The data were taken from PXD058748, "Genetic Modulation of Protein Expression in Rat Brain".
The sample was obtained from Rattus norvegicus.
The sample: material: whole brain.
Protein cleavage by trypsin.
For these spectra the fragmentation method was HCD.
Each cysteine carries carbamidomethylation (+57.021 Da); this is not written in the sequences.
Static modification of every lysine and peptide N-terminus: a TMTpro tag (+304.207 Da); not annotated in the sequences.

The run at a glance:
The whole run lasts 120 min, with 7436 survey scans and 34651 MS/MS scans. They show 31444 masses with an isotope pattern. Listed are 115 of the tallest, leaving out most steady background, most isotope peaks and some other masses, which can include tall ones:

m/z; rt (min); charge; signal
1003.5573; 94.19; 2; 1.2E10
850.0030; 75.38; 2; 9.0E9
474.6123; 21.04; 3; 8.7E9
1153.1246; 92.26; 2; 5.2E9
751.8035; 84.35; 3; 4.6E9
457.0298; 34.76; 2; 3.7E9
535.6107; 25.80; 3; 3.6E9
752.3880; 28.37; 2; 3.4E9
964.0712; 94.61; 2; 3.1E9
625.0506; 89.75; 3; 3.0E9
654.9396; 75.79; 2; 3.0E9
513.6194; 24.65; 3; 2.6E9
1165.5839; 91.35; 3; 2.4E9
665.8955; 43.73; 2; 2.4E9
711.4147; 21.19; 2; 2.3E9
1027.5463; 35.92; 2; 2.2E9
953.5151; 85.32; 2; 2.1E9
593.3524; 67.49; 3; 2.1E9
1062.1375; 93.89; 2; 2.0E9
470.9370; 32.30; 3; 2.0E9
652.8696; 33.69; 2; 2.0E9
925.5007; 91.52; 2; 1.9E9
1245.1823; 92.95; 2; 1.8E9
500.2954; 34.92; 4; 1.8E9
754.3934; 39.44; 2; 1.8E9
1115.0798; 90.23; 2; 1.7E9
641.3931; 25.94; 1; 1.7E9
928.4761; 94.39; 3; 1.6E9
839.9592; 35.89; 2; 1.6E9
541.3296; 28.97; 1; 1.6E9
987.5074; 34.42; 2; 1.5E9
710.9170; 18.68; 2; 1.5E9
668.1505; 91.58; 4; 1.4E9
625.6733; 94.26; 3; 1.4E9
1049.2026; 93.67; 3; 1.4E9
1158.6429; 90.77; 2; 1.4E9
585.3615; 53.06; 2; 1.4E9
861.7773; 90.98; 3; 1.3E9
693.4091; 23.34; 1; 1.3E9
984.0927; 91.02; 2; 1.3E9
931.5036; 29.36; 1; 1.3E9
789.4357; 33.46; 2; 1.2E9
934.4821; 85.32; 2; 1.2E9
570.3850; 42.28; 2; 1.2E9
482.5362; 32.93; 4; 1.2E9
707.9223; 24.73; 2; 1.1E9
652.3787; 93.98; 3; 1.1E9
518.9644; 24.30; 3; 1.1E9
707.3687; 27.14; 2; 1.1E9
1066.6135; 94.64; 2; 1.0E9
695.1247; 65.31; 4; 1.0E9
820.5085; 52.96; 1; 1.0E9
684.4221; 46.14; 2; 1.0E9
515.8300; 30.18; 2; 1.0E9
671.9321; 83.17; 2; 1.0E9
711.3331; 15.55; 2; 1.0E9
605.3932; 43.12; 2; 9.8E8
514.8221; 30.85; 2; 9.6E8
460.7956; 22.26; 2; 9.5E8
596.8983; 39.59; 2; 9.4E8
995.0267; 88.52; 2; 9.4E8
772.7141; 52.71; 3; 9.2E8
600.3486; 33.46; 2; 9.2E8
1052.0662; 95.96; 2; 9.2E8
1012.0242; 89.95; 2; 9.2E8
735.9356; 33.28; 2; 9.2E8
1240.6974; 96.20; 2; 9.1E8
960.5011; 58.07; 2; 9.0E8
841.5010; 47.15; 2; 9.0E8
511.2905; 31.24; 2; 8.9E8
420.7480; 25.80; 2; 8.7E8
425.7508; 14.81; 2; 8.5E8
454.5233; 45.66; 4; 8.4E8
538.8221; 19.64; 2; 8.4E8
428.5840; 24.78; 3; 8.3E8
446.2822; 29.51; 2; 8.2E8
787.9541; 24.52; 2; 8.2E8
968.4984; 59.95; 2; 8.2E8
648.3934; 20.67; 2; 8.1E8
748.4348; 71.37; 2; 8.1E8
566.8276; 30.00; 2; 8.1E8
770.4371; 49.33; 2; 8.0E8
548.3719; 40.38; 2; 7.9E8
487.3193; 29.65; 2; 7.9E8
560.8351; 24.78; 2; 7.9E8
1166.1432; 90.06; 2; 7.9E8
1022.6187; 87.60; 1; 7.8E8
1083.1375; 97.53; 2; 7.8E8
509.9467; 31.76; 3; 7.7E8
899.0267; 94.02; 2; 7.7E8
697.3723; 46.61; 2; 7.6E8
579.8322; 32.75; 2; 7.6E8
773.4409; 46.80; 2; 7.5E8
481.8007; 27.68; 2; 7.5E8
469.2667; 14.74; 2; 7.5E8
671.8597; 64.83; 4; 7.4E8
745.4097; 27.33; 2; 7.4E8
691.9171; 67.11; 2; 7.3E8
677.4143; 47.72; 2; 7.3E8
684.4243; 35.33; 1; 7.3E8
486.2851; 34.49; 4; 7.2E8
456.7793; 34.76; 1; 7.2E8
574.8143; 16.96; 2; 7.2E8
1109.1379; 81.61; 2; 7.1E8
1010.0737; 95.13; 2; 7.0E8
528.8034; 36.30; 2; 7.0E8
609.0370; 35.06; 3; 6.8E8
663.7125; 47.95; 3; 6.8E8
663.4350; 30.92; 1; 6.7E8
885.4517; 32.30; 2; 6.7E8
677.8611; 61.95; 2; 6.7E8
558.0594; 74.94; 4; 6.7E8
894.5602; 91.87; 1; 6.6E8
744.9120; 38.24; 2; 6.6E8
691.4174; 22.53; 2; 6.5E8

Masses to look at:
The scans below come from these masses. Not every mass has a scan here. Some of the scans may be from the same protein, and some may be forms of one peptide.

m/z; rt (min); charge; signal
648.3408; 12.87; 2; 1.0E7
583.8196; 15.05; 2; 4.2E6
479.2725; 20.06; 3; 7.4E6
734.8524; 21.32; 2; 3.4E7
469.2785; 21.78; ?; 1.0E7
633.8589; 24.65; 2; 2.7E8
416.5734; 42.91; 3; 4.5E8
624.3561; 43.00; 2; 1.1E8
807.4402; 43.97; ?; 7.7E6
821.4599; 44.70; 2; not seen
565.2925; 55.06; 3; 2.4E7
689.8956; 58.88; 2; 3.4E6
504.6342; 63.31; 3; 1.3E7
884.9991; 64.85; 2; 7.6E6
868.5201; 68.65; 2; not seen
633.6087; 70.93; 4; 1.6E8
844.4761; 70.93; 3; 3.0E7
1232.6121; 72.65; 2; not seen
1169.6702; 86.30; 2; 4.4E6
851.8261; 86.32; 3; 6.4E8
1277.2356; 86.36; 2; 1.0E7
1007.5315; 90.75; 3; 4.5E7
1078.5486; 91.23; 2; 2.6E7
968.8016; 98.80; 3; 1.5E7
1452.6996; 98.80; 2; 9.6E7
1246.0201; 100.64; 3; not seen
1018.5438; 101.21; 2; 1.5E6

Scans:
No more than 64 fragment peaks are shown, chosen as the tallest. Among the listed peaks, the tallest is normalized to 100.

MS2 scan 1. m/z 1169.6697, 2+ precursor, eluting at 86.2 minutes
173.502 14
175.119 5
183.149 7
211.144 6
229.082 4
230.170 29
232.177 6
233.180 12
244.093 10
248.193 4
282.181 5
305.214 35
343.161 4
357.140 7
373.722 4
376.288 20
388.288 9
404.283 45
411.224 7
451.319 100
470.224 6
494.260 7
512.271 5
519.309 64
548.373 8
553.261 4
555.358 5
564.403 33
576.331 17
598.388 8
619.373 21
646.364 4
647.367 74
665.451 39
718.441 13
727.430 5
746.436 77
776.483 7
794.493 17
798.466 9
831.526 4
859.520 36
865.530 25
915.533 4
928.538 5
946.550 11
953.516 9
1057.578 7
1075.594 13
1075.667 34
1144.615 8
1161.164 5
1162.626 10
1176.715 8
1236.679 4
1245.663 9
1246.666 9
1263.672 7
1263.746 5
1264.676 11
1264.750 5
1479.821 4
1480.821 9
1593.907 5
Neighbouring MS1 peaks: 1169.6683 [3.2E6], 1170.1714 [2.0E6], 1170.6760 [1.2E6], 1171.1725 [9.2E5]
Fragment matches: 451.319 (y1 +K), 564.403 (y2 +I), 665.451 (y3 +T), 794.493 (y4 +E), 865.530 (y5 +A), 1075.667 (y7 +PI), 1176.715 (y8 +T), 1263.746 (y9 +S), 1479.821 (y11 +SE), 404.283 (b1 +V), 519.309 (b2 +D), 576.331 (b3 +G), 647.367 (b4 +A), 746.436 (b5 +V), 859.520 (b6 +I), 946.550 (b7 +S), 1075.594 (b8 +E), 1162.626 (b9 +S), 1263.672 (b10 +T), 776.483 (y4-H2O), 928.538 (b7-H2O), 1057.578 (b8-H2O), 1144.615 (b9-H2O), 1245.663 (b10-H2O), 376.288 (a1), 619.373 (a4), 718.441 (a5), 831.526 (a6), 1161.164 (prec-NH3²⁺), 183.149 (int PI-CO), 211.144 (int PI), 244.093 (int DGA), 282.181 (int PIA), 343.161 (int DGAV), 411.224 (int PIAE), 512.271 (int PIAET), 305.214 (whole tag), 1246.666 (b10-H2O+i), 1264.750 (y9+i)
Peptide: VDGAVISESTPIAETIK, near certain

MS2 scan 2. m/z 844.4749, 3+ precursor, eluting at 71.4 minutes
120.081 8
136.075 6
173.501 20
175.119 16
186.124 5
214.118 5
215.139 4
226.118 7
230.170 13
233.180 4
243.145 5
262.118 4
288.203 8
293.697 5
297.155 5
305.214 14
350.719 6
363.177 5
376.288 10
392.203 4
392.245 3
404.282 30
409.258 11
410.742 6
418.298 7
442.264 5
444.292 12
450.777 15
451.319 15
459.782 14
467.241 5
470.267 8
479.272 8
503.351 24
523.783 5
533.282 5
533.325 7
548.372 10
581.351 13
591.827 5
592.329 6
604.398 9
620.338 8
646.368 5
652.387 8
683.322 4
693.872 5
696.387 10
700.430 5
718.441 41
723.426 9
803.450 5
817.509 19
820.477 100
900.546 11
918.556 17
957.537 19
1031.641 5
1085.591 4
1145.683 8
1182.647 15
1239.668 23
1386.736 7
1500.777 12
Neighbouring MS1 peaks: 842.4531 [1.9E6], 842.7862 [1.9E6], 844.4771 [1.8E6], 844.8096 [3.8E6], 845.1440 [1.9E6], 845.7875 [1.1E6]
Fragment matches: 175.119 (y1 +R), 288.203 (y2 +L), 444.292 (y4 +GV), 581.351 (y5 +H), 652.387 (y6 +A), 723.426 (y7 +A), 820.477 (y8 +P), 410.742 (y8²⁺), 957.537 (y9 +H), 479.272 (y9²⁺), 1085.591 (y10 +Q), 1182.647 (y11 +P), 591.827 (y11²⁺), 1239.668 (y12 +G), 620.338 (y12²⁺), 1386.736 (y13 +F), 693.872 (y13²⁺), 1500.777 (y14 +N), 404.282 (b1 +V), 503.351 (b2 +V), 604.398 (b3 +T), 718.441 (b4 +N), 817.509 (b5 +V), 918.556 (b6 +T), 1031.641 (b7 +L), 1145.683 (b8 +N), 803.450 (y8-NH3), 700.430 (b4-H2O), 900.546 (b6-H2O), 376.288 (a1), 186.124 (int NV-CO), 214.118 (int NV), 215.139 (int TL), 226.118 (int PQ), 262.118 (int NF), 363.177 (int PQH), 533.282 (int PAAHGV), 120.081 (Imm-F), 305.214 (whole tag), 592.329 (y11²⁺+i)
Peptide: VVTNVTLNFGPQHPAAHGVLR, near certain

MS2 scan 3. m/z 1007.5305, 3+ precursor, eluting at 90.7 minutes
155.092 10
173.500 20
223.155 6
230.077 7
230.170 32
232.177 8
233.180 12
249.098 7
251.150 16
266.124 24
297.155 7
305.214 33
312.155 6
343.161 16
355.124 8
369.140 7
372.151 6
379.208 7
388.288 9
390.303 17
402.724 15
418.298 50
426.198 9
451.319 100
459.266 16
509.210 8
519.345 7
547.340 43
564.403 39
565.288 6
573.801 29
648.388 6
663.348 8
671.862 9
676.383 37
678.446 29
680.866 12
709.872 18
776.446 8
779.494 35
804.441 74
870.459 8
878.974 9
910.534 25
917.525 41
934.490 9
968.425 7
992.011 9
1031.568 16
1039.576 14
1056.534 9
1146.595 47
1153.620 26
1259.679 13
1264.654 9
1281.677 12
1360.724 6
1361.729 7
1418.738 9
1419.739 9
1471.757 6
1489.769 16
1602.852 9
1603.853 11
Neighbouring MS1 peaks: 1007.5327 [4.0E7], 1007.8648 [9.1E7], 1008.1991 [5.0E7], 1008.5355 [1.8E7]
Fragment matches: 451.319 (y1 +K), 564.403 (y2 +L), 678.446 (y3 +N), 779.494 (y4 +T), 910.534 (y5 +M), 1039.576 (y6 +E), 1153.620 (y7 +N), 1281.677 (y8 +Q), 1418.738 (y9 +H), 709.872 (y9²⁺), 418.298 (b1 +L), 547.340 (b2 +E), 676.383 (b3 +E), 804.441 (b4 +Q), 917.525 (b5 +L), 1031.568 (b6 +N), 1146.595 (b7 +D), 1259.679 (b8 +L), 1360.724 (b9 +T), 1489.769 (b10 +E), 1602.852 (b11 +L), 870.459 (b12²⁺ +H), 934.490 (b13²⁺ +Q), 1264.654 (y8-NH3), 1471.757 (b10-H2O), 390.303 (a1), 519.345 (a2), 648.388 (a3), 776.446 (a4), 223.155 (int LH-CO), 230.077 (int ND), 251.150 (int LH), 266.124 (int HQ), 343.161 (int LND), 372.151 (int QNE), 379.208 (int LHQ), 509.210 (int HQNE), 305.214 (whole tag), 1361.729 (b9+i), 1419.739 (y9+i), 1603.853 (b11+i)
Peptide: LEEQLNDLTELHQNEMTNLK, near certain

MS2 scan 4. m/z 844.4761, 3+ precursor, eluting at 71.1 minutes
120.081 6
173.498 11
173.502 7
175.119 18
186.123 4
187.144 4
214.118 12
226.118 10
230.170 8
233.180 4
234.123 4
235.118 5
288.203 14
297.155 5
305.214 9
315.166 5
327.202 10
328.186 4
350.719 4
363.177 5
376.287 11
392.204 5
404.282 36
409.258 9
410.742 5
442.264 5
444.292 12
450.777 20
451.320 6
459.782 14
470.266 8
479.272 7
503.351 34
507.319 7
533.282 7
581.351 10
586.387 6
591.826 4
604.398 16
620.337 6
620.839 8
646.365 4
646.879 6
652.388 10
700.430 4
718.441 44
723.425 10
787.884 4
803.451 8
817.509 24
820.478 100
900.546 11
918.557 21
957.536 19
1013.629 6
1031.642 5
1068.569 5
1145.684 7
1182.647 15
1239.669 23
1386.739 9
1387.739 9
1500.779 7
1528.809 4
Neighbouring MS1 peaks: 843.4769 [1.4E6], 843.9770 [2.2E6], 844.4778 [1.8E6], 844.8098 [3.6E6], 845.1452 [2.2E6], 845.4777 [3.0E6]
The same precursor as scan 2 and at about the same time. The peaks in common include scan 2's y9, y9²⁺, y11, y11²⁺, y12, y12²⁺, y13 and y14.
Fragment matches: 175.119 (y1 +R), 288.203 (y2 +L), 444.292 (y4 +GV), 581.351 (y5 +H), 652.388 (y6 +A), 723.425 (y7 +A), 820.478 (y8 +P), 410.742 (y8²⁺), 957.536 (y9 +H), 479.272 (y9²⁺), 1182.647 (y11 +PQ), 591.826 (y11²⁺), 1239.669 (y12 +G), 620.337 (y12²⁺), 1386.739 (y13 +F), 1500.779 (y14 +N), 404.282 (b1 +V), 503.351 (b2 +V), 604.398 (b3 +T), 718.441 (b4 +N), 817.509 (b5 +V), 918.557 (b6 +T), 1031.642 (b7 +L), 1145.684 (b8 +N), 803.451 (y8-NH3), 1068.569 (y10-NH3), 586.387 (b3-H2O), 700.430 (b4-H2O), 900.546 (b6-H2O), 1013.629 (b7-H2O), 376.287 (a1), 186.123 (int NV-CO), 214.118 (int NV), 226.118 (int PQ), 235.118 (int HP), 297.155 (int VTN-H2O), 315.166 (int VTN), 363.177 (int PQH), 533.282 (int PAAHGV), 120.081 (Imm-F), 305.214 (whole tag), 620.839 (y12²⁺+i), 1387.739 (y13+i)
Peptide: VVTNVTLNFGPQHPAAHGVLR, near certain

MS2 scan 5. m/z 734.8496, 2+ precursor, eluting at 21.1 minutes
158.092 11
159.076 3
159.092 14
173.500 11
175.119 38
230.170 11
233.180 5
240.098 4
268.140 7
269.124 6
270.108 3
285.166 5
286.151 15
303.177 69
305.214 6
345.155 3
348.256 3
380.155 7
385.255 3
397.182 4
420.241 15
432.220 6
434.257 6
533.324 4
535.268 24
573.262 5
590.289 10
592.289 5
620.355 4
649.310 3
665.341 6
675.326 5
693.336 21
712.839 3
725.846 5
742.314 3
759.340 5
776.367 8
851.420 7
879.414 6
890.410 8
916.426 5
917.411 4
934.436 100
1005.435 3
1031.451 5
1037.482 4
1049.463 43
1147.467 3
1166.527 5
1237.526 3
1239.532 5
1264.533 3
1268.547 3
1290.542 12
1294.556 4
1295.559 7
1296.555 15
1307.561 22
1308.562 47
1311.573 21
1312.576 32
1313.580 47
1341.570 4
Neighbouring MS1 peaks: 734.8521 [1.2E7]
Fragment matches: 175.119 (y1 +R), 303.177 (y2 +Q), 432.220 (y3 +E), 590.289 (y5 +GT), 776.367 (y6 +W), 934.436 (y8 +GT), 1049.463 (y9 +D), 420.241 (b1 +D), 535.268 (b2 +D), 592.289 (b3 +G), 693.336 (b4 +T), 879.414 (b5 +W), 1037.482 (b7 +GT), 1166.527 (b8 +E), 158.092 (y1-NH3), 285.166 (y2-H2O), 286.151 (y2-NH3), 573.262 (y5-NH3), 759.340 (y6-NH3), 916.426 (y8-H2O), 917.411 (y8-NH3), 1031.451 (y9-H2O), 675.326 (b4-H2O), 665.341 (a4), 851.420 (a5), 725.846 (prec-H2O²⁺), 159.076 (int GT), 345.155 (int GTW), 159.092 (Imm-W), 305.214 (whole tag)
Peptide: DDGTWGTEQR, near certain

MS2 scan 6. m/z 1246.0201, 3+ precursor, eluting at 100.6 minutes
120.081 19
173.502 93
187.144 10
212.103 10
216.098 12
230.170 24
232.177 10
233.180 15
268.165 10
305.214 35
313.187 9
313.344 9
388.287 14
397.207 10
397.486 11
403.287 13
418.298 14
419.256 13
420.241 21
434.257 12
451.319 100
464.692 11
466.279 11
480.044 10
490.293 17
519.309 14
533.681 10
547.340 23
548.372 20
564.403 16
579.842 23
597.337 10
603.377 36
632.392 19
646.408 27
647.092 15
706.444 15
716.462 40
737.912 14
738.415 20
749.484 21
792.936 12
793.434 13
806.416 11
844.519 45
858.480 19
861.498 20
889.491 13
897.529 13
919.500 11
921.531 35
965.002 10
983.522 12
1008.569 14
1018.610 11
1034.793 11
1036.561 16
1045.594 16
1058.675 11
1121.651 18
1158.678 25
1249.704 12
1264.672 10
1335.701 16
Fragment matches: 451.319 (y1 +K), 564.403 (y2 +L), 749.484 (y4 +GQ), 921.531 (y6 +GD), 1036.561 (y7 +D), 1264.672 (y9 +DI), 1335.701 (y10 +A), 419.256 (b1 +N), 490.293 (b2 +A), 603.377 (b3 +L), 716.462 (b4 +L), 844.519 (b5 +Q), 1045.594 (b7 +SN), 1158.678 (b8 +L), 313.187 (int QLA), 305.214 (whole tag)
Peptide: NALLQSNLSQTQLATIWTLADIDGDGQLK, near certain

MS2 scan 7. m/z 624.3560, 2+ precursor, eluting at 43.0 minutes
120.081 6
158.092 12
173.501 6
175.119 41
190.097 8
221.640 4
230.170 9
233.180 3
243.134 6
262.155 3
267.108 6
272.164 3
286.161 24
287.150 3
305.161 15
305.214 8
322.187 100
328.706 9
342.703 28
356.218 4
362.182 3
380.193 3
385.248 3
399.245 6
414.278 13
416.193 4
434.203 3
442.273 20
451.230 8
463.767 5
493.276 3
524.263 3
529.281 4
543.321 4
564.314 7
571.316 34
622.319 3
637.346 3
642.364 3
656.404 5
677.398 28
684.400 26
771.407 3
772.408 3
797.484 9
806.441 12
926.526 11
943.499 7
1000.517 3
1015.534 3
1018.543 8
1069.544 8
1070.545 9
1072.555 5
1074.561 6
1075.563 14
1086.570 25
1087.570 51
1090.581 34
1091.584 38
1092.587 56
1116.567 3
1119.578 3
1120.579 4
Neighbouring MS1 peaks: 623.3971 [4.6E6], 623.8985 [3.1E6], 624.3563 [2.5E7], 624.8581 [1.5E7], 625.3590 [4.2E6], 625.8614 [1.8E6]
Fragment matches: 175.119 (y1 +R), 322.187 (y2 +F), 451.230 (y3 +E), 564.314 (y4 +I), 677.398 (y5 +L), 806.441 (y6 +E), 442.273 (b1 +H), 571.316 (b2 +E), 684.400 (b3 +L), 797.484 (b4 +I), 399.245 (b4²⁺), 926.526 (b5 +E), 463.767 (b5²⁺), 158.092 (y1-NH3), 305.161 (y2-NH3), 434.203 (y3-NH3), 414.278 (a1), 543.321 (a2), 656.404 (a3), 243.134 (int EL), 356.218 (int ELI), 120.081 (Imm-F), 305.214 (whole tag)
Peptide: HELIEFR, near certain

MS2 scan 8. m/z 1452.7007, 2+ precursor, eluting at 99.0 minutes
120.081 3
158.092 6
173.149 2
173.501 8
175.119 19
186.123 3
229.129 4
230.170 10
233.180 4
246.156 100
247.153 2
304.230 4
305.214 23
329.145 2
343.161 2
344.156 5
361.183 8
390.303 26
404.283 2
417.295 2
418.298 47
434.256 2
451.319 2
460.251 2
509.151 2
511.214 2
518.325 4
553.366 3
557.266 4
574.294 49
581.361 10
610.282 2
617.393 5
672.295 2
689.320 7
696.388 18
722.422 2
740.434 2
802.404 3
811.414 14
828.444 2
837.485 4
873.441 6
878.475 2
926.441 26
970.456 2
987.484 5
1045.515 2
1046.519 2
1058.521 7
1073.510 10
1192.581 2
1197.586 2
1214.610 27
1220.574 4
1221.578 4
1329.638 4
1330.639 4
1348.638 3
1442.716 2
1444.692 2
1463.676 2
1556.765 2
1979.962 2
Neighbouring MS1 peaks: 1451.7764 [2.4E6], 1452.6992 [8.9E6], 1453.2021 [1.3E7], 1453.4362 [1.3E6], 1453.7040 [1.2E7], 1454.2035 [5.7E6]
Fragment matches: 175.119 (y1 +R), 246.156 (y2 +A), 361.183 (y3 +D), 460.251 (y4 +V), 574.294 (y5 +N), 689.320 (y6 +D), 802.404 (y7 +L), 873.441 (y8 +A), 987.484 (y9 +N), 1058.521 (y10 +A), 1214.610 (y12 +GV), 1329.638 (y13 +D), 1442.716 (y14 +L), 1556.765 (y15 +N), 418.298 (b1 +I), 581.361 (b2 +Y), 696.388 (b3 +D), 811.414 (b4 +D), 926.441 (b5 +D), 1073.510 (b6 +F), 1220.574 (b7 +F), 1348.638 (b8 +Q), 158.092 (y1-NH3), 229.129 (y2-NH3), 344.156 (y3-NH3), 557.266 (y5-NH3), 672.295 (y6-NH3), 970.456 (y9-NH3), 1197.586 (y12-NH3), 390.303 (a1), 553.366 (a2), 1045.515 (a6), 1192.581 (a7), 329.145 (int DNV), 343.161 (int NLD), 509.151 (int YDDD), 120.081 (Imm-F), 305.214 (whole tag), 1046.519 (a6+i), 1221.578 (b7+i), 1330.639 (y13+i)
Peptide: IYDDDFFQNLDGVANALDNVDAR, near certain

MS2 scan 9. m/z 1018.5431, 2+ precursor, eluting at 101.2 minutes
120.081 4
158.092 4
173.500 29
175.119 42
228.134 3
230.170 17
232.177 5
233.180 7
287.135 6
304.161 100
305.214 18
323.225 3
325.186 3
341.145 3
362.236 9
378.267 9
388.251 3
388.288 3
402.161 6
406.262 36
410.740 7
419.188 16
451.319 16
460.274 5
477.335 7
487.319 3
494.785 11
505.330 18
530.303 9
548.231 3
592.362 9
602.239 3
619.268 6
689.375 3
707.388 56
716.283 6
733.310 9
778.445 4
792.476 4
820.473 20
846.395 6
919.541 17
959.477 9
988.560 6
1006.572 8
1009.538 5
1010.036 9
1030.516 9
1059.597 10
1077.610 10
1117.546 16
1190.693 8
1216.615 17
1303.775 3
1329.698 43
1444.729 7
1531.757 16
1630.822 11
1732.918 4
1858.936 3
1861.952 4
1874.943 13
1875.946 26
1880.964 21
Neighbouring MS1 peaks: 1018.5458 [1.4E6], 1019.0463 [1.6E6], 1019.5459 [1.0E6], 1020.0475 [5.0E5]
Fragment matches: 175.119 (y1 +R), 304.161 (y2 +E), 419.188 (y3 +D), 548.231 (y4 +E), 619.268 (y5 +A), 733.310 (y6 +N), 846.395 (y7 +L), 959.477 (y8 +L), 1030.516 (y9 +A), 1117.546 (y10 +S), 1216.615 (y11 +V), 1329.698 (y12 +I), 1444.729 (y13 +D), 1531.757 (y14 +S), 1630.822 (y15 +V), 406.262 (b1 +T), 505.330 (b2 +V), 592.362 (b3 +S), 707.388 (b4 +D), 820.473 (b5 +I), 919.541 (b6 +V), 1006.572 (b7 +S), 1077.610 (b8 +A), 1190.693 (b9 +L), 1303.775 (b10 +L), 1732.918 (b14), 158.092 (y1-NH3), 287.135 (y2-NH3), 402.161 (y3-NH3), 602.239 (y5-NH3), 716.283 (y6-NH3), 487.319 (b2-H2O), 689.375 (b4-H2O), 988.560 (b7-H2O), 1059.597 (b8-H2O), 378.267 (a1), 477.335 (a2), 792.476 (a5), 1009.538 (prec-H2O²⁺), 1010.036 (prec-NH3²⁺), 228.134 (int LN), 305.214 (whole tag)
Peptide: TVSDIVSALLNAEDER, near certain

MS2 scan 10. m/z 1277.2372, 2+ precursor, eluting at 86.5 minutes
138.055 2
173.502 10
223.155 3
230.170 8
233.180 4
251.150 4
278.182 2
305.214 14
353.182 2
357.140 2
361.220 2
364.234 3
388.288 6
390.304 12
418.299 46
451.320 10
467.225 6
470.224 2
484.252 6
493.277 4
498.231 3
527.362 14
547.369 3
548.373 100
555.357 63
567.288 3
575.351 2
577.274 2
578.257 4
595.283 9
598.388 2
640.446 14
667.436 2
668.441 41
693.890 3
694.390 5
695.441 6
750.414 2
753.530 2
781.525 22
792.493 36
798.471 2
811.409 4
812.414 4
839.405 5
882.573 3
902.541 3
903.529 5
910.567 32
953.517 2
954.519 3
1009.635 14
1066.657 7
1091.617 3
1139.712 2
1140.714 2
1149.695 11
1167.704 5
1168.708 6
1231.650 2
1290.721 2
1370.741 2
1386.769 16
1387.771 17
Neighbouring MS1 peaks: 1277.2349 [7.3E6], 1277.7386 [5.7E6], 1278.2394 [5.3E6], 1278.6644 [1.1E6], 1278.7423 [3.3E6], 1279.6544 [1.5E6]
Fragment matches: 451.320 (y1 +K), 548.373 (y2 +P), 695.441 (y3 +F), 792.493 (y4 +P), 1091.617 (y7 +GNQ), 1386.769 (y10 +PPT), 693.890 (y10²⁺), 418.299 (b1 +L), 555.357 (b2 +H), 668.441 (b3 +I), 781.525 (b4 +I), 910.567 (b5 +E), 1009.635 (b6 +V), 1066.657 (b7 +G), 1167.704 (b8 +T), 903.529 (y5-NH3), 1149.695 (b8-H2O), 390.304 (a1), 527.362 (a2), 640.446 (a3), 753.530 (a4), 882.573 (a5), 1139.712 (a8), 223.155 (int HI-CO), 251.150 (int HI), 353.182 (int GTPP), 364.234 (int HII), 467.225 (int PPTGN), 493.277 (int HIIE), 498.231 (int PTGNQ), 595.283 (int PPTGNQ), 305.214 (whole tag), 1140.714 (a8+i), 1168.708 (b8+i), 1387.771 (y10+i)
Peptide: LHIIEVGTPPTGNQPFPK, near certain

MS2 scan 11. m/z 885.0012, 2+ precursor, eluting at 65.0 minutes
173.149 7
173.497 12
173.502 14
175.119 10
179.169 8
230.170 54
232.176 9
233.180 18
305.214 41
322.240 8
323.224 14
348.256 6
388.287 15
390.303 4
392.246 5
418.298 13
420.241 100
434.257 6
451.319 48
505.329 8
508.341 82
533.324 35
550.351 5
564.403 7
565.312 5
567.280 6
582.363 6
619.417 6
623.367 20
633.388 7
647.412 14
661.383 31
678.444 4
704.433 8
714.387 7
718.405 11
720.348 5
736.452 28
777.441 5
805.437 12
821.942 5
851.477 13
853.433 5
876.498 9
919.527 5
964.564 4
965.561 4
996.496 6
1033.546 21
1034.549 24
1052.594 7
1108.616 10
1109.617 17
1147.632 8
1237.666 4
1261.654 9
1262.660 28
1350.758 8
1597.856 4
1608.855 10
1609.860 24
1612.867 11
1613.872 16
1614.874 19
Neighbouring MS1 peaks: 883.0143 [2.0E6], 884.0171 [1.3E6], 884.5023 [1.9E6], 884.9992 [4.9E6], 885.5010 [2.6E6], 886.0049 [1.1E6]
Fragment matches: 451.319 (y1 +K), 508.341 (y2 +G), 623.367 (y3 +D), 736.452 (y4 +L), 851.477 (y5 +D), 964.564 (y6 +L), 1108.616 (y8 +GS), 420.241 (b1 +D), 533.324 (b2 +L), 661.383 (b3 +Q), 718.405 (b4 +G), 805.437 (b5 +S), 1033.546 (b7 +LD), 1261.654 (b9 +LD), 392.246 (a1), 505.329 (a2), 633.388 (a3), 777.441 (a5), 305.214 (whole tag), 965.561 (y6+i), 1034.549 (b7+i)
Peptide: DLQGSLDLDGK, near certain

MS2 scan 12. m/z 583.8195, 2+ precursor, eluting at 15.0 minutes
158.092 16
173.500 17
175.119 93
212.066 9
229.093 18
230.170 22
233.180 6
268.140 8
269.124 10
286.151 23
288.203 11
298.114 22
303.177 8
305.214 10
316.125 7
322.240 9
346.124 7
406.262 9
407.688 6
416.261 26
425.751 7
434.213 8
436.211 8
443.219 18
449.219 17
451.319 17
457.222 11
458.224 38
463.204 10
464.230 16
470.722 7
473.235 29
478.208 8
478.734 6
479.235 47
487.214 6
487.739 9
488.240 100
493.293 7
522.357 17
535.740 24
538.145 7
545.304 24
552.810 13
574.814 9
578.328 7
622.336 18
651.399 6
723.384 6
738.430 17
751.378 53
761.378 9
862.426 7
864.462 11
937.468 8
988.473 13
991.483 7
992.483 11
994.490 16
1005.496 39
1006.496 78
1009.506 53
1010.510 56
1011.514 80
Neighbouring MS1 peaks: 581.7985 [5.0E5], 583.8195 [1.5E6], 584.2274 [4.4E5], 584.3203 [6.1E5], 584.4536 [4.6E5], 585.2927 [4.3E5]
Fragment matches: 175.119 (y1 +R), 303.177 (y2 +Q), 416.261 (y3 +L), 545.304 (y4 +E), 761.378 (y6 +SE), 406.262 (b1 +T), 493.293 (b2 +S), 622.336 (b3 +E), 751.378 (b4 +E), 864.462 (b5 +L), 158.092 (y1-NH3), 286.151 (y2-NH3), 723.384 (a4), 574.814 (prec-H2O²⁺), 346.124 (int SEE), 305.214 (whole tag)
Peptide: TSEELQR, near certain

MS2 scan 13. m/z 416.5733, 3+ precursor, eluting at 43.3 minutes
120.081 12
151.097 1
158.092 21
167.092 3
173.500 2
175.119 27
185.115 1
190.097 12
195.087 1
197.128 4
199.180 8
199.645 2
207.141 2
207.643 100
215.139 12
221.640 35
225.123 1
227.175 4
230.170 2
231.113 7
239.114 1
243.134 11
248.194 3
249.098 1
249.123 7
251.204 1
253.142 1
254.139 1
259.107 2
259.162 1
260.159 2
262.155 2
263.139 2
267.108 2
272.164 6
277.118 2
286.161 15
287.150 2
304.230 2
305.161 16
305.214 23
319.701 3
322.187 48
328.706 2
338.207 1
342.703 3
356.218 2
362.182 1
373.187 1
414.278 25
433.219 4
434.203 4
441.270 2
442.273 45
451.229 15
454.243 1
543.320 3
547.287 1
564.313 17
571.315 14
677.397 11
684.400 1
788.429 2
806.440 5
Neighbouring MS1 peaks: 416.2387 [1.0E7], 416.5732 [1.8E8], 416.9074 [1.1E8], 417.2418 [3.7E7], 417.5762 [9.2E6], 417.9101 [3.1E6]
The same neutral mass as scan 7, in a different charge state and at about the same time. The peaks in common include scan 7's b2, b3, y1, y2, y3, y4, y5 and y6.
Fragment matches: 175.119 (y1 +R), 322.187 (y2 +F), 451.229 (y3 +E), 564.313 (y4 +I), 677.397 (y5 +L), 806.440 (y6 +E), 442.273 (b1 +H), 221.640 (b1²⁺), 571.315 (b2 +E), 286.161 (b2²⁺), 684.400 (b3 +L), 342.703 (b3²⁺), 158.092 (y1-NH3), 305.161 (y2-NH3), 433.219 (y3-H2O), 434.203 (y3-NH3), 547.287 (y4-NH3), 788.429 (y6-H2O), 414.278 (a1), 543.320 (a2), 199.180 (int LI-CO), 215.139 (int EL-CO), 225.123 (int EL-H2O), 227.175 (int LI), 243.134 (int EL), 249.123 (int EF-CO), 259.107 (int EF-H2O), 277.118 (int EF), 338.207 (int ELI-H2O), 356.218 (int ELI), 120.081 (Imm-F), 305.214 (whole tag)
Peptide: HELIEFR, near certain

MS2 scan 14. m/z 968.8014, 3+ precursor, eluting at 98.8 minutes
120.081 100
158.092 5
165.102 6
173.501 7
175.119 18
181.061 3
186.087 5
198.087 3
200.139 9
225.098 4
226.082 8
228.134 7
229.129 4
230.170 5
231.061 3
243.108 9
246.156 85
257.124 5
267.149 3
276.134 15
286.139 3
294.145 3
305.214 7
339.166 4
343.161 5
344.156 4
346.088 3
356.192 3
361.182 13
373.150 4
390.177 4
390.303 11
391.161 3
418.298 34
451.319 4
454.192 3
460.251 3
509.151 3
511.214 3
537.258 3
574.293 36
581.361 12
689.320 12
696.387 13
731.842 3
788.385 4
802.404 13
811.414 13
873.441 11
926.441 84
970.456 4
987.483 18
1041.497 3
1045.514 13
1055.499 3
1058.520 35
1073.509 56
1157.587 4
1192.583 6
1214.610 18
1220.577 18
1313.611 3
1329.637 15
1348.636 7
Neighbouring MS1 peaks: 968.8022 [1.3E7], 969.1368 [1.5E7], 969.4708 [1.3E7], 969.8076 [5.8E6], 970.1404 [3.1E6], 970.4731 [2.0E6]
The same neutral mass as scan 8, at another charge and at about the same time. Shared peaks include that scan's y5, y6, y7, y8, y9, y10, y12 and y13.
Fragment matches: 175.119 (y1 +R), 246.156 (y2 +A), 361.182 (y3 +D), 460.251 (y4 +V), 574.293 (y5 +N), 689.320 (y6 +D), 802.404 (y7 +L), 873.441 (y8 +A), 987.483 (y9 +N), 1058.520 (y10 +A), 1157.587 (y11 +V), 1214.610 (y12 +G), 1329.637 (y13 +D), 418.298 (b1 +I), 581.361 (b2 +Y), 696.387 (b3 +D), 811.414 (b4 +D), 926.441 (b5 +D), 1073.509 (b6 +F), 1220.577 (b7 +F), 1348.636 (b8 +Q), 158.092 (y1-NH3), 229.129 (y2-NH3), 344.156 (y3-NH3), 970.456 (y9-NH3), 1041.497 (y10-NH3), 1055.499 (b6-H2O), 390.303 (a1), 1045.514 (a6), 1192.583 (a7), 186.087 (int AN), 200.139 (int NL-CO), 228.134 (int NL), 231.061 (int DD), 243.108 (int QN), 257.124 (int ANA), 276.134 (int FQ), 286.139 (int LDG), 343.161 (int NLD), 346.088 (int DDD), 356.192 (int QNL), 390.177 (int FQN), 509.151 (int YDDD), 120.081 (Imm-F), 305.214 (whole tag)
Peptide: IYDDDFFQNLDGVANALDNVDAR, near certain

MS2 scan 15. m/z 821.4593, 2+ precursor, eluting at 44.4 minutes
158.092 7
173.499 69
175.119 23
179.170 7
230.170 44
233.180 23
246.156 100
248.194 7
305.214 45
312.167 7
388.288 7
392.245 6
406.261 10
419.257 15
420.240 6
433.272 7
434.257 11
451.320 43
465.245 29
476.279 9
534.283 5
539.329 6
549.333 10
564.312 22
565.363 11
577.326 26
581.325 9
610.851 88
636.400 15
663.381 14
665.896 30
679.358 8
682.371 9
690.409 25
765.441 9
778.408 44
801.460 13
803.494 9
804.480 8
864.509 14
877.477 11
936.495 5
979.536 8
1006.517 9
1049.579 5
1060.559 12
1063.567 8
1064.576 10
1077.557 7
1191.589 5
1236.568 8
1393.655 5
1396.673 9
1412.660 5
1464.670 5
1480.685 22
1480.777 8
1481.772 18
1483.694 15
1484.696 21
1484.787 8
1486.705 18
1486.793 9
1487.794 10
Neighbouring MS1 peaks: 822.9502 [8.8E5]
Fragment matches: 451.320 (y1 +K), 565.363 (y2 +N), 636.400 (y3 +A), 765.441 (y4 +E), 864.509 (y5 +V), 979.536 (y6 +D), 465.245 (b1 +C), 564.312 (b2 +V), 663.381 (b3 +V), 778.408 (b4 +D), 877.477 (b5 +V), 1006.517 (b6 +E), 1077.557 (b7 +A), 1191.589 (b8 +N), 305.214 (whole tag)
Peptide: CVVDVEANK, near certain

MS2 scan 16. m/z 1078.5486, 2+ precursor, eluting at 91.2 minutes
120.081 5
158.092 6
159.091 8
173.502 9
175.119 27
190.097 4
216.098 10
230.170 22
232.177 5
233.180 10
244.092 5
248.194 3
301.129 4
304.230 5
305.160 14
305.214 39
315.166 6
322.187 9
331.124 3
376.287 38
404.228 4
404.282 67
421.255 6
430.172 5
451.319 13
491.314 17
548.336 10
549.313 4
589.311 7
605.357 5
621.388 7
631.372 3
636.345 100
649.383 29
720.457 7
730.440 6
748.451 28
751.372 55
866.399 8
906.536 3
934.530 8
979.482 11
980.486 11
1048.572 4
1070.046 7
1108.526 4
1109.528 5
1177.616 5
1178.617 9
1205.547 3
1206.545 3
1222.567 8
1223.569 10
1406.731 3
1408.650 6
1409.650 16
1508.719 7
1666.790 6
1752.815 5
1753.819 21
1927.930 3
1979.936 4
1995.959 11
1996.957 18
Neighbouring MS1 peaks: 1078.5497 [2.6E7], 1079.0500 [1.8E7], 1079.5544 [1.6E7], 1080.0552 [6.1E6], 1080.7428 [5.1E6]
Fragment matches: 175.119 (y1 +R), 322.187 (y2 +F), 421.255 (y3 +V), 549.313 (y4 +Q), 636.345 (y5 +S), 751.372 (y6 +D), 866.399 (y7 +D), 979.482 (y8 +I), 1108.526 (y9 +E), 1222.567 (y10 +N), 1408.650 (y11 +W), 1752.815 (y15), 404.282 (b1 +V), 491.314 (b2 +S), 548.336 (b3 +G), 649.383 (b4 +T), 748.451 (b5 +V), 934.530 (b6 +W), 1048.572 (b7 +N), 1177.616 (b8 +E), 158.092 (y1-NH3), 305.160 (y2-NH3), 404.228 (y3-NH3), 1205.547 (y10-NH3), 631.372 (b4-H2O), 730.440 (b5-H2O), 376.287 (a1), 621.388 (a4), 720.457 (a5), 906.536 (a6), 1070.046 (prec-NH3²⁺), 216.098 (int SQ), 244.092 (int NE), 301.129 (int WN), 315.166 (int SQV), 331.124 (int DSQ), 430.172 (int WNE), 120.081 (Imm-F), 159.091 (Imm-W), 305.214 (whole tag), 980.486 (y8+i), 1109.528 (y9+i), 1206.545 (y10-NH3+i), 1223.569 (y10+i)
Peptide: VSGTVWNEIDDSQVFR, near certain

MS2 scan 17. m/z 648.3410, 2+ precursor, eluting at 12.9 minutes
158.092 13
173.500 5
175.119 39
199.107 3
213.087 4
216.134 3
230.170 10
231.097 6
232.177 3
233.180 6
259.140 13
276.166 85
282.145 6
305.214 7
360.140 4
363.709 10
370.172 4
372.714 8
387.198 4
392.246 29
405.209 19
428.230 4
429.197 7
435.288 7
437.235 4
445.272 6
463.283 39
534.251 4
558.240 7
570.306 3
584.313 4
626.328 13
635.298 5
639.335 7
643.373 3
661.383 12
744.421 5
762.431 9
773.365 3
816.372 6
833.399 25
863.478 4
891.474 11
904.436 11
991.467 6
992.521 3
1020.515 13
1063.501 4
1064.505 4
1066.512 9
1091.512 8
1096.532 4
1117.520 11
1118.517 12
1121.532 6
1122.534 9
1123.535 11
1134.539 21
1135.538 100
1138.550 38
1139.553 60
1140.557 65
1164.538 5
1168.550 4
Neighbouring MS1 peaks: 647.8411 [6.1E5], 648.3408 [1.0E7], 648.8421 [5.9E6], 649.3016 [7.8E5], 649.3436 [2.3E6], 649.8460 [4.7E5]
Fragment matches: 175.119 (y1 +R), 276.166 (y2 +T), 405.209 (y3 +E), 534.251 (y4 +E), 635.298 (y5 +T), 833.399 (y7 +PT), 904.436 (y8 +A), 392.246 (b1 +S), 463.283 (b2 +A), 661.383 (b4 +PT), 762.431 (b5 +T), 891.474 (b6 +E), 1020.515 (b7 +E), 158.092 (y1-NH3), 259.140 (y2-NH3), 387.198 (y3-H2O), 816.372 (y7-NH3), 445.272 (b2-H2O), 643.373 (b4-H2O), 744.421 (b5-H2O), 435.288 (a2), 863.478 (a6), 992.521 (a7), 639.335 (prec-H2O²⁺), 199.107 (int PT), 213.087 (int TE-H2O), 231.097 (int TE), 360.140 (int TEE), 429.197 (int PTTE), 558.240 (int PTTEE), 305.214 (whole tag)
Peptide: SAPTTEETR, near certain

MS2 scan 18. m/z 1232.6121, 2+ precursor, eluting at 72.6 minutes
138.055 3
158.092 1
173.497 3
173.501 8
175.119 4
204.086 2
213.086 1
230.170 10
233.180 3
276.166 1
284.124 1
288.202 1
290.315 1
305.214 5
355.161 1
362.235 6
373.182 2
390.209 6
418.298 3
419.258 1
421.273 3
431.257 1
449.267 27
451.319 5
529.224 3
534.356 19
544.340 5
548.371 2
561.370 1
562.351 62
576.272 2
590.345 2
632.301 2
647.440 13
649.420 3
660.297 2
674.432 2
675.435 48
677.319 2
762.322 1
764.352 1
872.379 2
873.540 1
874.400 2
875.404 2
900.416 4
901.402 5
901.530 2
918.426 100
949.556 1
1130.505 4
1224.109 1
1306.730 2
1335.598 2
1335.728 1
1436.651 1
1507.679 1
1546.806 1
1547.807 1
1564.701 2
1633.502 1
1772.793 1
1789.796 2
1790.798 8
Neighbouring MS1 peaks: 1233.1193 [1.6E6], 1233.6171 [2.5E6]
Fragment matches: 175.119 (y1 +R), 276.166 (y2 +T), 390.209 (y3 +N), 576.272 (y5 +GE), 677.319 (y6 +T), 764.352 (y7 +S), 918.426 (y9 +PG), 1130.505 (y11 +PD), 1789.796 (y18), 362.235 (b1 +G), 449.267 (b2 +S), 562.351 (b3 +L), 675.435 (b4 +I), 901.530 (b6 +PE), 1546.806 (b13), 158.092 (y1-NH3), 373.182 (y3-NH3), 660.297 (y6-NH3), 900.416 (y9-H2O), 901.402 (y9-NH3), 431.257 (b2-H2O), 544.340 (b3-H2O), 421.273 (a2), 534.356 (a3), 647.440 (a4), 873.540 (a6), 1224.109 (prec-NH3²⁺), 213.086 (int PD), 284.124 (int PEG), 355.161 (int PEGA), 529.224 (int PGSTGE), 305.214 (whole tag), 1547.807 (b13+i)
Peptide: GSLIPEGATGFPDPGSTGENTR, near certain

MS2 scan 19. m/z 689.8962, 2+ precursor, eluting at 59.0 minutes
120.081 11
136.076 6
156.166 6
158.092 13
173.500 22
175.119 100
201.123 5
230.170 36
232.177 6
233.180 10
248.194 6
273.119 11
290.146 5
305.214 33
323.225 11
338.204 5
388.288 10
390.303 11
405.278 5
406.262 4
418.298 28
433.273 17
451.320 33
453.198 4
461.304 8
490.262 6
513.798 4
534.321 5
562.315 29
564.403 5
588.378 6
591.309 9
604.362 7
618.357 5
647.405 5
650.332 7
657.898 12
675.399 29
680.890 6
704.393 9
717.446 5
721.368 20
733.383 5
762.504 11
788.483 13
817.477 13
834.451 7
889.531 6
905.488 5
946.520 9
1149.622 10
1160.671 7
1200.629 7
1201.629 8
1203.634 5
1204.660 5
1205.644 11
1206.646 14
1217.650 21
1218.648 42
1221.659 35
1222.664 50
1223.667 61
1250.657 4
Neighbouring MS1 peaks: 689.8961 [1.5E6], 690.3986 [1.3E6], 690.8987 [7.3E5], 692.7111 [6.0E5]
Fragment matches: 175.119 (y1 +R), 290.146 (y2 +D), 490.262 (y4 +SL), 591.309 (y5 +T), 704.393 (y6 +L), 817.477 (y7 +I), 946.520 (y8 +E), 433.273 (b1 +Q), 562.315 (b2 +E), 675.399 (b3 +I), 788.483 (b4 +L), 889.531 (b5 +T), 158.092 (y1-NH3), 273.119 (y2-NH3), 405.278 (a1), 534.321 (a2), 647.405 (a3), 680.890 (prec-H2O²⁺), 305.214 (whole tag)
Peptide: QEILTSLDR, near certain

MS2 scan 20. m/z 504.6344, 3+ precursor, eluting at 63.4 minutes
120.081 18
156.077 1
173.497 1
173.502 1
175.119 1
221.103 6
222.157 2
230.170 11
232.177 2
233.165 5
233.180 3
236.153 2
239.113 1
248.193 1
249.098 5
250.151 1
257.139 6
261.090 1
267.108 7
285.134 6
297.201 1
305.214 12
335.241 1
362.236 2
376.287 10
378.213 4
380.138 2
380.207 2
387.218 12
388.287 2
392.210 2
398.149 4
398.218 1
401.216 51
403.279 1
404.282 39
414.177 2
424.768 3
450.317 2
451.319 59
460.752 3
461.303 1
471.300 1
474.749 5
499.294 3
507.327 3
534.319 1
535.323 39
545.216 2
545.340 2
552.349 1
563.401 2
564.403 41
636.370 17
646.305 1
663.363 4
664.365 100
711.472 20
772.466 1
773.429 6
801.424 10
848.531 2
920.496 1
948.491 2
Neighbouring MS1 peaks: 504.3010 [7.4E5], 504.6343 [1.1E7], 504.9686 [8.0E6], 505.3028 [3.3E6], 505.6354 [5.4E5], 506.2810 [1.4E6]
Fragment matches: 451.319 (y1 +K), 564.403 (y2 +I), 711.472 (y3 +F), 848.531 (y4 +H), 424.768 (y4²⁺), 404.282 (b1 +V), 535.323 (b2 +M), 664.365 (b3 +E), 801.424 (b4 +H), 401.216 (b4²⁺), 948.491 (b5 +F), 474.749 (b5²⁺), 392.210 (b4-H2O²⁺), 376.287 (a1), 507.327 (a2), 636.370 (a3), 773.429 (a4), 920.496 (a5), 239.113 (int EH-CO), 249.098 (int EH-H2O), 257.139 (int HF-CO), 261.090 (int ME), 267.108 (int EH), 285.134 (int HF), 380.138 (int MEH-H2O), 398.149 (int MEH), 398.218 (int HFI), 414.177 (int EHF), 545.216 (int MEHF), 120.081 (Imm-F), 305.214 (whole tag)
Peptide: VMEHFIK, near certain

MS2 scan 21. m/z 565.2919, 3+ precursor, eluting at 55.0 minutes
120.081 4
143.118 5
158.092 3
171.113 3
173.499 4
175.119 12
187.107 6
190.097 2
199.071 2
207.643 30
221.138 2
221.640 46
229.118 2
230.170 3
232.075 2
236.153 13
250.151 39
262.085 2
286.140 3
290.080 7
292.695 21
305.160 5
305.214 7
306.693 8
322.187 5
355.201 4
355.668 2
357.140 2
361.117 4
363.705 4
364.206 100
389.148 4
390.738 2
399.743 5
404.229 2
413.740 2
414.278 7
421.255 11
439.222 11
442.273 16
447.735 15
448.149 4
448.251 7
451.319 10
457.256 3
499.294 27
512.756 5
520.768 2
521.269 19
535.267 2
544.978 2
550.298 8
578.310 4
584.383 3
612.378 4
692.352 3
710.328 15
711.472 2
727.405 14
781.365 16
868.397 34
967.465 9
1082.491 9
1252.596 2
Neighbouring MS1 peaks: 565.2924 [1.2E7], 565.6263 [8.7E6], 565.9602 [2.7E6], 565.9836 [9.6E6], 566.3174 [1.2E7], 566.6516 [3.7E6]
Fragment matches: 175.119 (y1 +R), 322.187 (y2 +F), 421.255 (y3 +V), 550.298 (y4 +E), 710.328 (y5 +C), 355.668 (y5²⁺), 781.365 (y6 +A), 868.397 (y7 +S), 967.465 (y8 +V), 1082.491 (y9 +D), 1252.596 (y11 +GL), 442.273 (b1 +H), 221.640 (b1²⁺), 499.294 (b2 +G), 250.151 (b2²⁺), 612.378 (b3 +L), 306.693 (b3²⁺), 727.405 (b4 +D), 364.206 (b4²⁺), 413.740 (b5²⁺ +V), 457.256 (b6²⁺ +S), 158.092 (y1-NH3), 305.160 (y2-NH3), 404.229 (y3-NH3), 355.201 (b4-H2O²⁺), 448.251 (b6-H2O²⁺), 414.278 (a1), 584.383 (a3), 143.118 (int GL-CO), 171.113 (int GL), 187.107 (int VS), 229.118 (int LD), 232.075 (int AC), 262.085 (int CE-CO), 286.140 (int GLD), 290.080 (int CE), 361.117 (int ACE), 389.148 (int CEV), 448.149 (int SACE), 120.081 (Imm-F), 305.214 (whole tag)
Peptide: HGLDVSACEVFR, near certain

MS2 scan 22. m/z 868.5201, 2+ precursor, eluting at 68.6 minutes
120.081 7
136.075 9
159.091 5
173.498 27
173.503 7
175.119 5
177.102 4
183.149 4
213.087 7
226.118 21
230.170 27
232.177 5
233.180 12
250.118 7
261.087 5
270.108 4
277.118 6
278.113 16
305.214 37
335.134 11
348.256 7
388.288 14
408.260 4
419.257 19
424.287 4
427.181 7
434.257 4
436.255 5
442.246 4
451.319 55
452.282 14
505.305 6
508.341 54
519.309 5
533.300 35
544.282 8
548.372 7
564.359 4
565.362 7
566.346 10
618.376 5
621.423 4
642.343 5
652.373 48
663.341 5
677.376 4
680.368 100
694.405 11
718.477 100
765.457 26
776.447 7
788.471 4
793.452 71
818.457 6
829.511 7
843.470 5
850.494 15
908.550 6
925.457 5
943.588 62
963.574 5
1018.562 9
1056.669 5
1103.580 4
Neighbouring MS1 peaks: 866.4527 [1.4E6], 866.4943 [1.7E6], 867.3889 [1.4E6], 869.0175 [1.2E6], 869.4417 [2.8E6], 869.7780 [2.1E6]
Fragment matches: 451.319 (y1 +K), 508.341 (y2 +G), 621.423 (y3 +I), 718.477 (y4 +P), 943.588 (y6 +PQ), 1056.669 (y7 +I), 419.257 (b1 +N), 533.300 (b2 +N), 680.368 (b3 +F), 793.452 (b4 +I), 1018.562 (b6 +PQ), 829.511 (y5-NH3), 663.341 (b3-NH3), 505.305 (a2), 652.373 (a3), 765.457 (a4), 226.118 (int PQ), 436.255 (int IPQP), 120.081 (Imm-F), 305.214 (whole tag)
Peptide: NNFIPQPIGK, near certain

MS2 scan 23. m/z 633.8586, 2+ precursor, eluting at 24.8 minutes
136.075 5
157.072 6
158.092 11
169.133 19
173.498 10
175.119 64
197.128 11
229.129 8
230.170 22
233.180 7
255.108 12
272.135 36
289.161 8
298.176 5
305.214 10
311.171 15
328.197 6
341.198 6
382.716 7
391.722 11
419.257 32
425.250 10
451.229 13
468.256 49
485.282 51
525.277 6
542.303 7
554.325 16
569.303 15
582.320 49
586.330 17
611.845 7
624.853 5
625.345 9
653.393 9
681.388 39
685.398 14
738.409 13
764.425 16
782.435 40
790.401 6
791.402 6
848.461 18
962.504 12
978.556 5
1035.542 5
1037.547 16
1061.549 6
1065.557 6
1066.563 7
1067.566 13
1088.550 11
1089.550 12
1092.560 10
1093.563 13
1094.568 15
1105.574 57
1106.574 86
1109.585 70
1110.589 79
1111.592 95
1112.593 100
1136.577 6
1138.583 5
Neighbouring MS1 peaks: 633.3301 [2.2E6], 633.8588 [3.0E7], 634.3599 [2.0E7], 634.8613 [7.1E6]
Fragment matches: 175.119 (y1 +R), 289.161 (y2 +N), 485.282 (y4 +PV), 586.330 (y5 +T), 685.398 (y6 +V), 848.461 (y7 +Y), 419.257 (b1 +N), 582.320 (b2 +Y), 681.388 (b3 +V), 782.435 (b4 +T), 978.556 (b6 +PV), 158.092 (y1-NH3), 272.135 (y2-NH3), 468.256 (y4-NH3), 569.303 (y5-NH3), 764.425 (b4-H2O), 554.325 (a2), 653.393 (a3), 624.853 (prec-H2O²⁺), 625.345 (prec-NH3²⁺), 298.176 (int VTP), 311.171 (int PVN), 136.075 (Imm-Y), 305.214 (whole tag)
Peptide: NYVTPVNR, near certain

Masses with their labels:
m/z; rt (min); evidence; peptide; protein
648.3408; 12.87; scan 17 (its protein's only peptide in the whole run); SAPTTEETR; Serpinf2 (rests on one peptide)
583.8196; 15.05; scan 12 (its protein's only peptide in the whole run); TSEELQR; Cul9 (rests on one peptide)
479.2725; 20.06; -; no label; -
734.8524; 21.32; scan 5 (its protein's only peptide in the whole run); DDGTWGTEQR; Lgals1 (rests on one peptide)
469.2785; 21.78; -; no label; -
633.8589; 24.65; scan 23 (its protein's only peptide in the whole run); NYVTPVNR; Grb2 (rests on one peptide)
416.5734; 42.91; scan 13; HELIEFR; Cltc
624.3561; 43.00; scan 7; HELIEFR; Cltc
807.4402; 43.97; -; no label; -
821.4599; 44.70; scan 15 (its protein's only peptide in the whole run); CVVDVEANK; Kif13b (rests on one peptide)
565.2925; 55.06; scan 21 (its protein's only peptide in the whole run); HGLDVSACEVFR; Coro2b (rests on one peptide)
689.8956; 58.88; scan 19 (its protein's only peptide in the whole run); QEILTSLDR; Plxna3 (rests on one peptide)
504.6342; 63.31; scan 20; VMEHFIK; Hspa5
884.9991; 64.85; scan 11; DLQGSLDLDGK; Dock11
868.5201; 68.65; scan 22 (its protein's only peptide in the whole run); NNFIPQPIGK; Ubr5 (rests on one peptide)
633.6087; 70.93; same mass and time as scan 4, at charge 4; VVTNVTLNFGPQHPAAHGVLR; Ndufs2
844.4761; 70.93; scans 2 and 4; VVTNVTLNFGPQHPAAHGVLR; Ndufs2
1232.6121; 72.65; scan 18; GSLIPEGATGFPDPGSTGENTR; Dock11
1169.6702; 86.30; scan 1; VDGAVISESTPIAETIK; Tmpo
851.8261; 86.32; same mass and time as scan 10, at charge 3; LHIIEVGTPPTGNQPFPK; Cltc
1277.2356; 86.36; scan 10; LHIIEVGTPPTGNQPFPK; Cltc
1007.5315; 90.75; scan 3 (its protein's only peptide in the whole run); LEEQLNDLTELHQNEMTNLK; Tmcc2 (rests on one peptide)
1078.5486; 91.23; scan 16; VSGTVWNEIDDSQVFR; Daam2
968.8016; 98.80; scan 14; IYDDDFFQNLDGVANALDNVDAR; Uba1
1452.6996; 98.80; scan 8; IYDDDFFQNLDGVANALDNVDAR; Uba1
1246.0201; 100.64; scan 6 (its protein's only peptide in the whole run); NALLQSNLSQTQLATIWTLADIDGDGQLK; Itsn2 (rests on one peptide)
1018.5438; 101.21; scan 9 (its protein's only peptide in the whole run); TVSDIVSALLNAEDER; Birc2 (rests on one peptide)

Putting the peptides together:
- Scans 7, 10 and 13: 2 peptides of Clathrin heavy chain 1 (Cltc, P11442). These scans cover residues 228-245 and 1502-1508 of its 1675 residues.
- Scans 11 and 18: 2 peptides of Dedicator of cytokinesis 11 (Dock11, A0A0G2JV16). These scans cover residues 537-547 and 1252-1273 of its 2086 residues.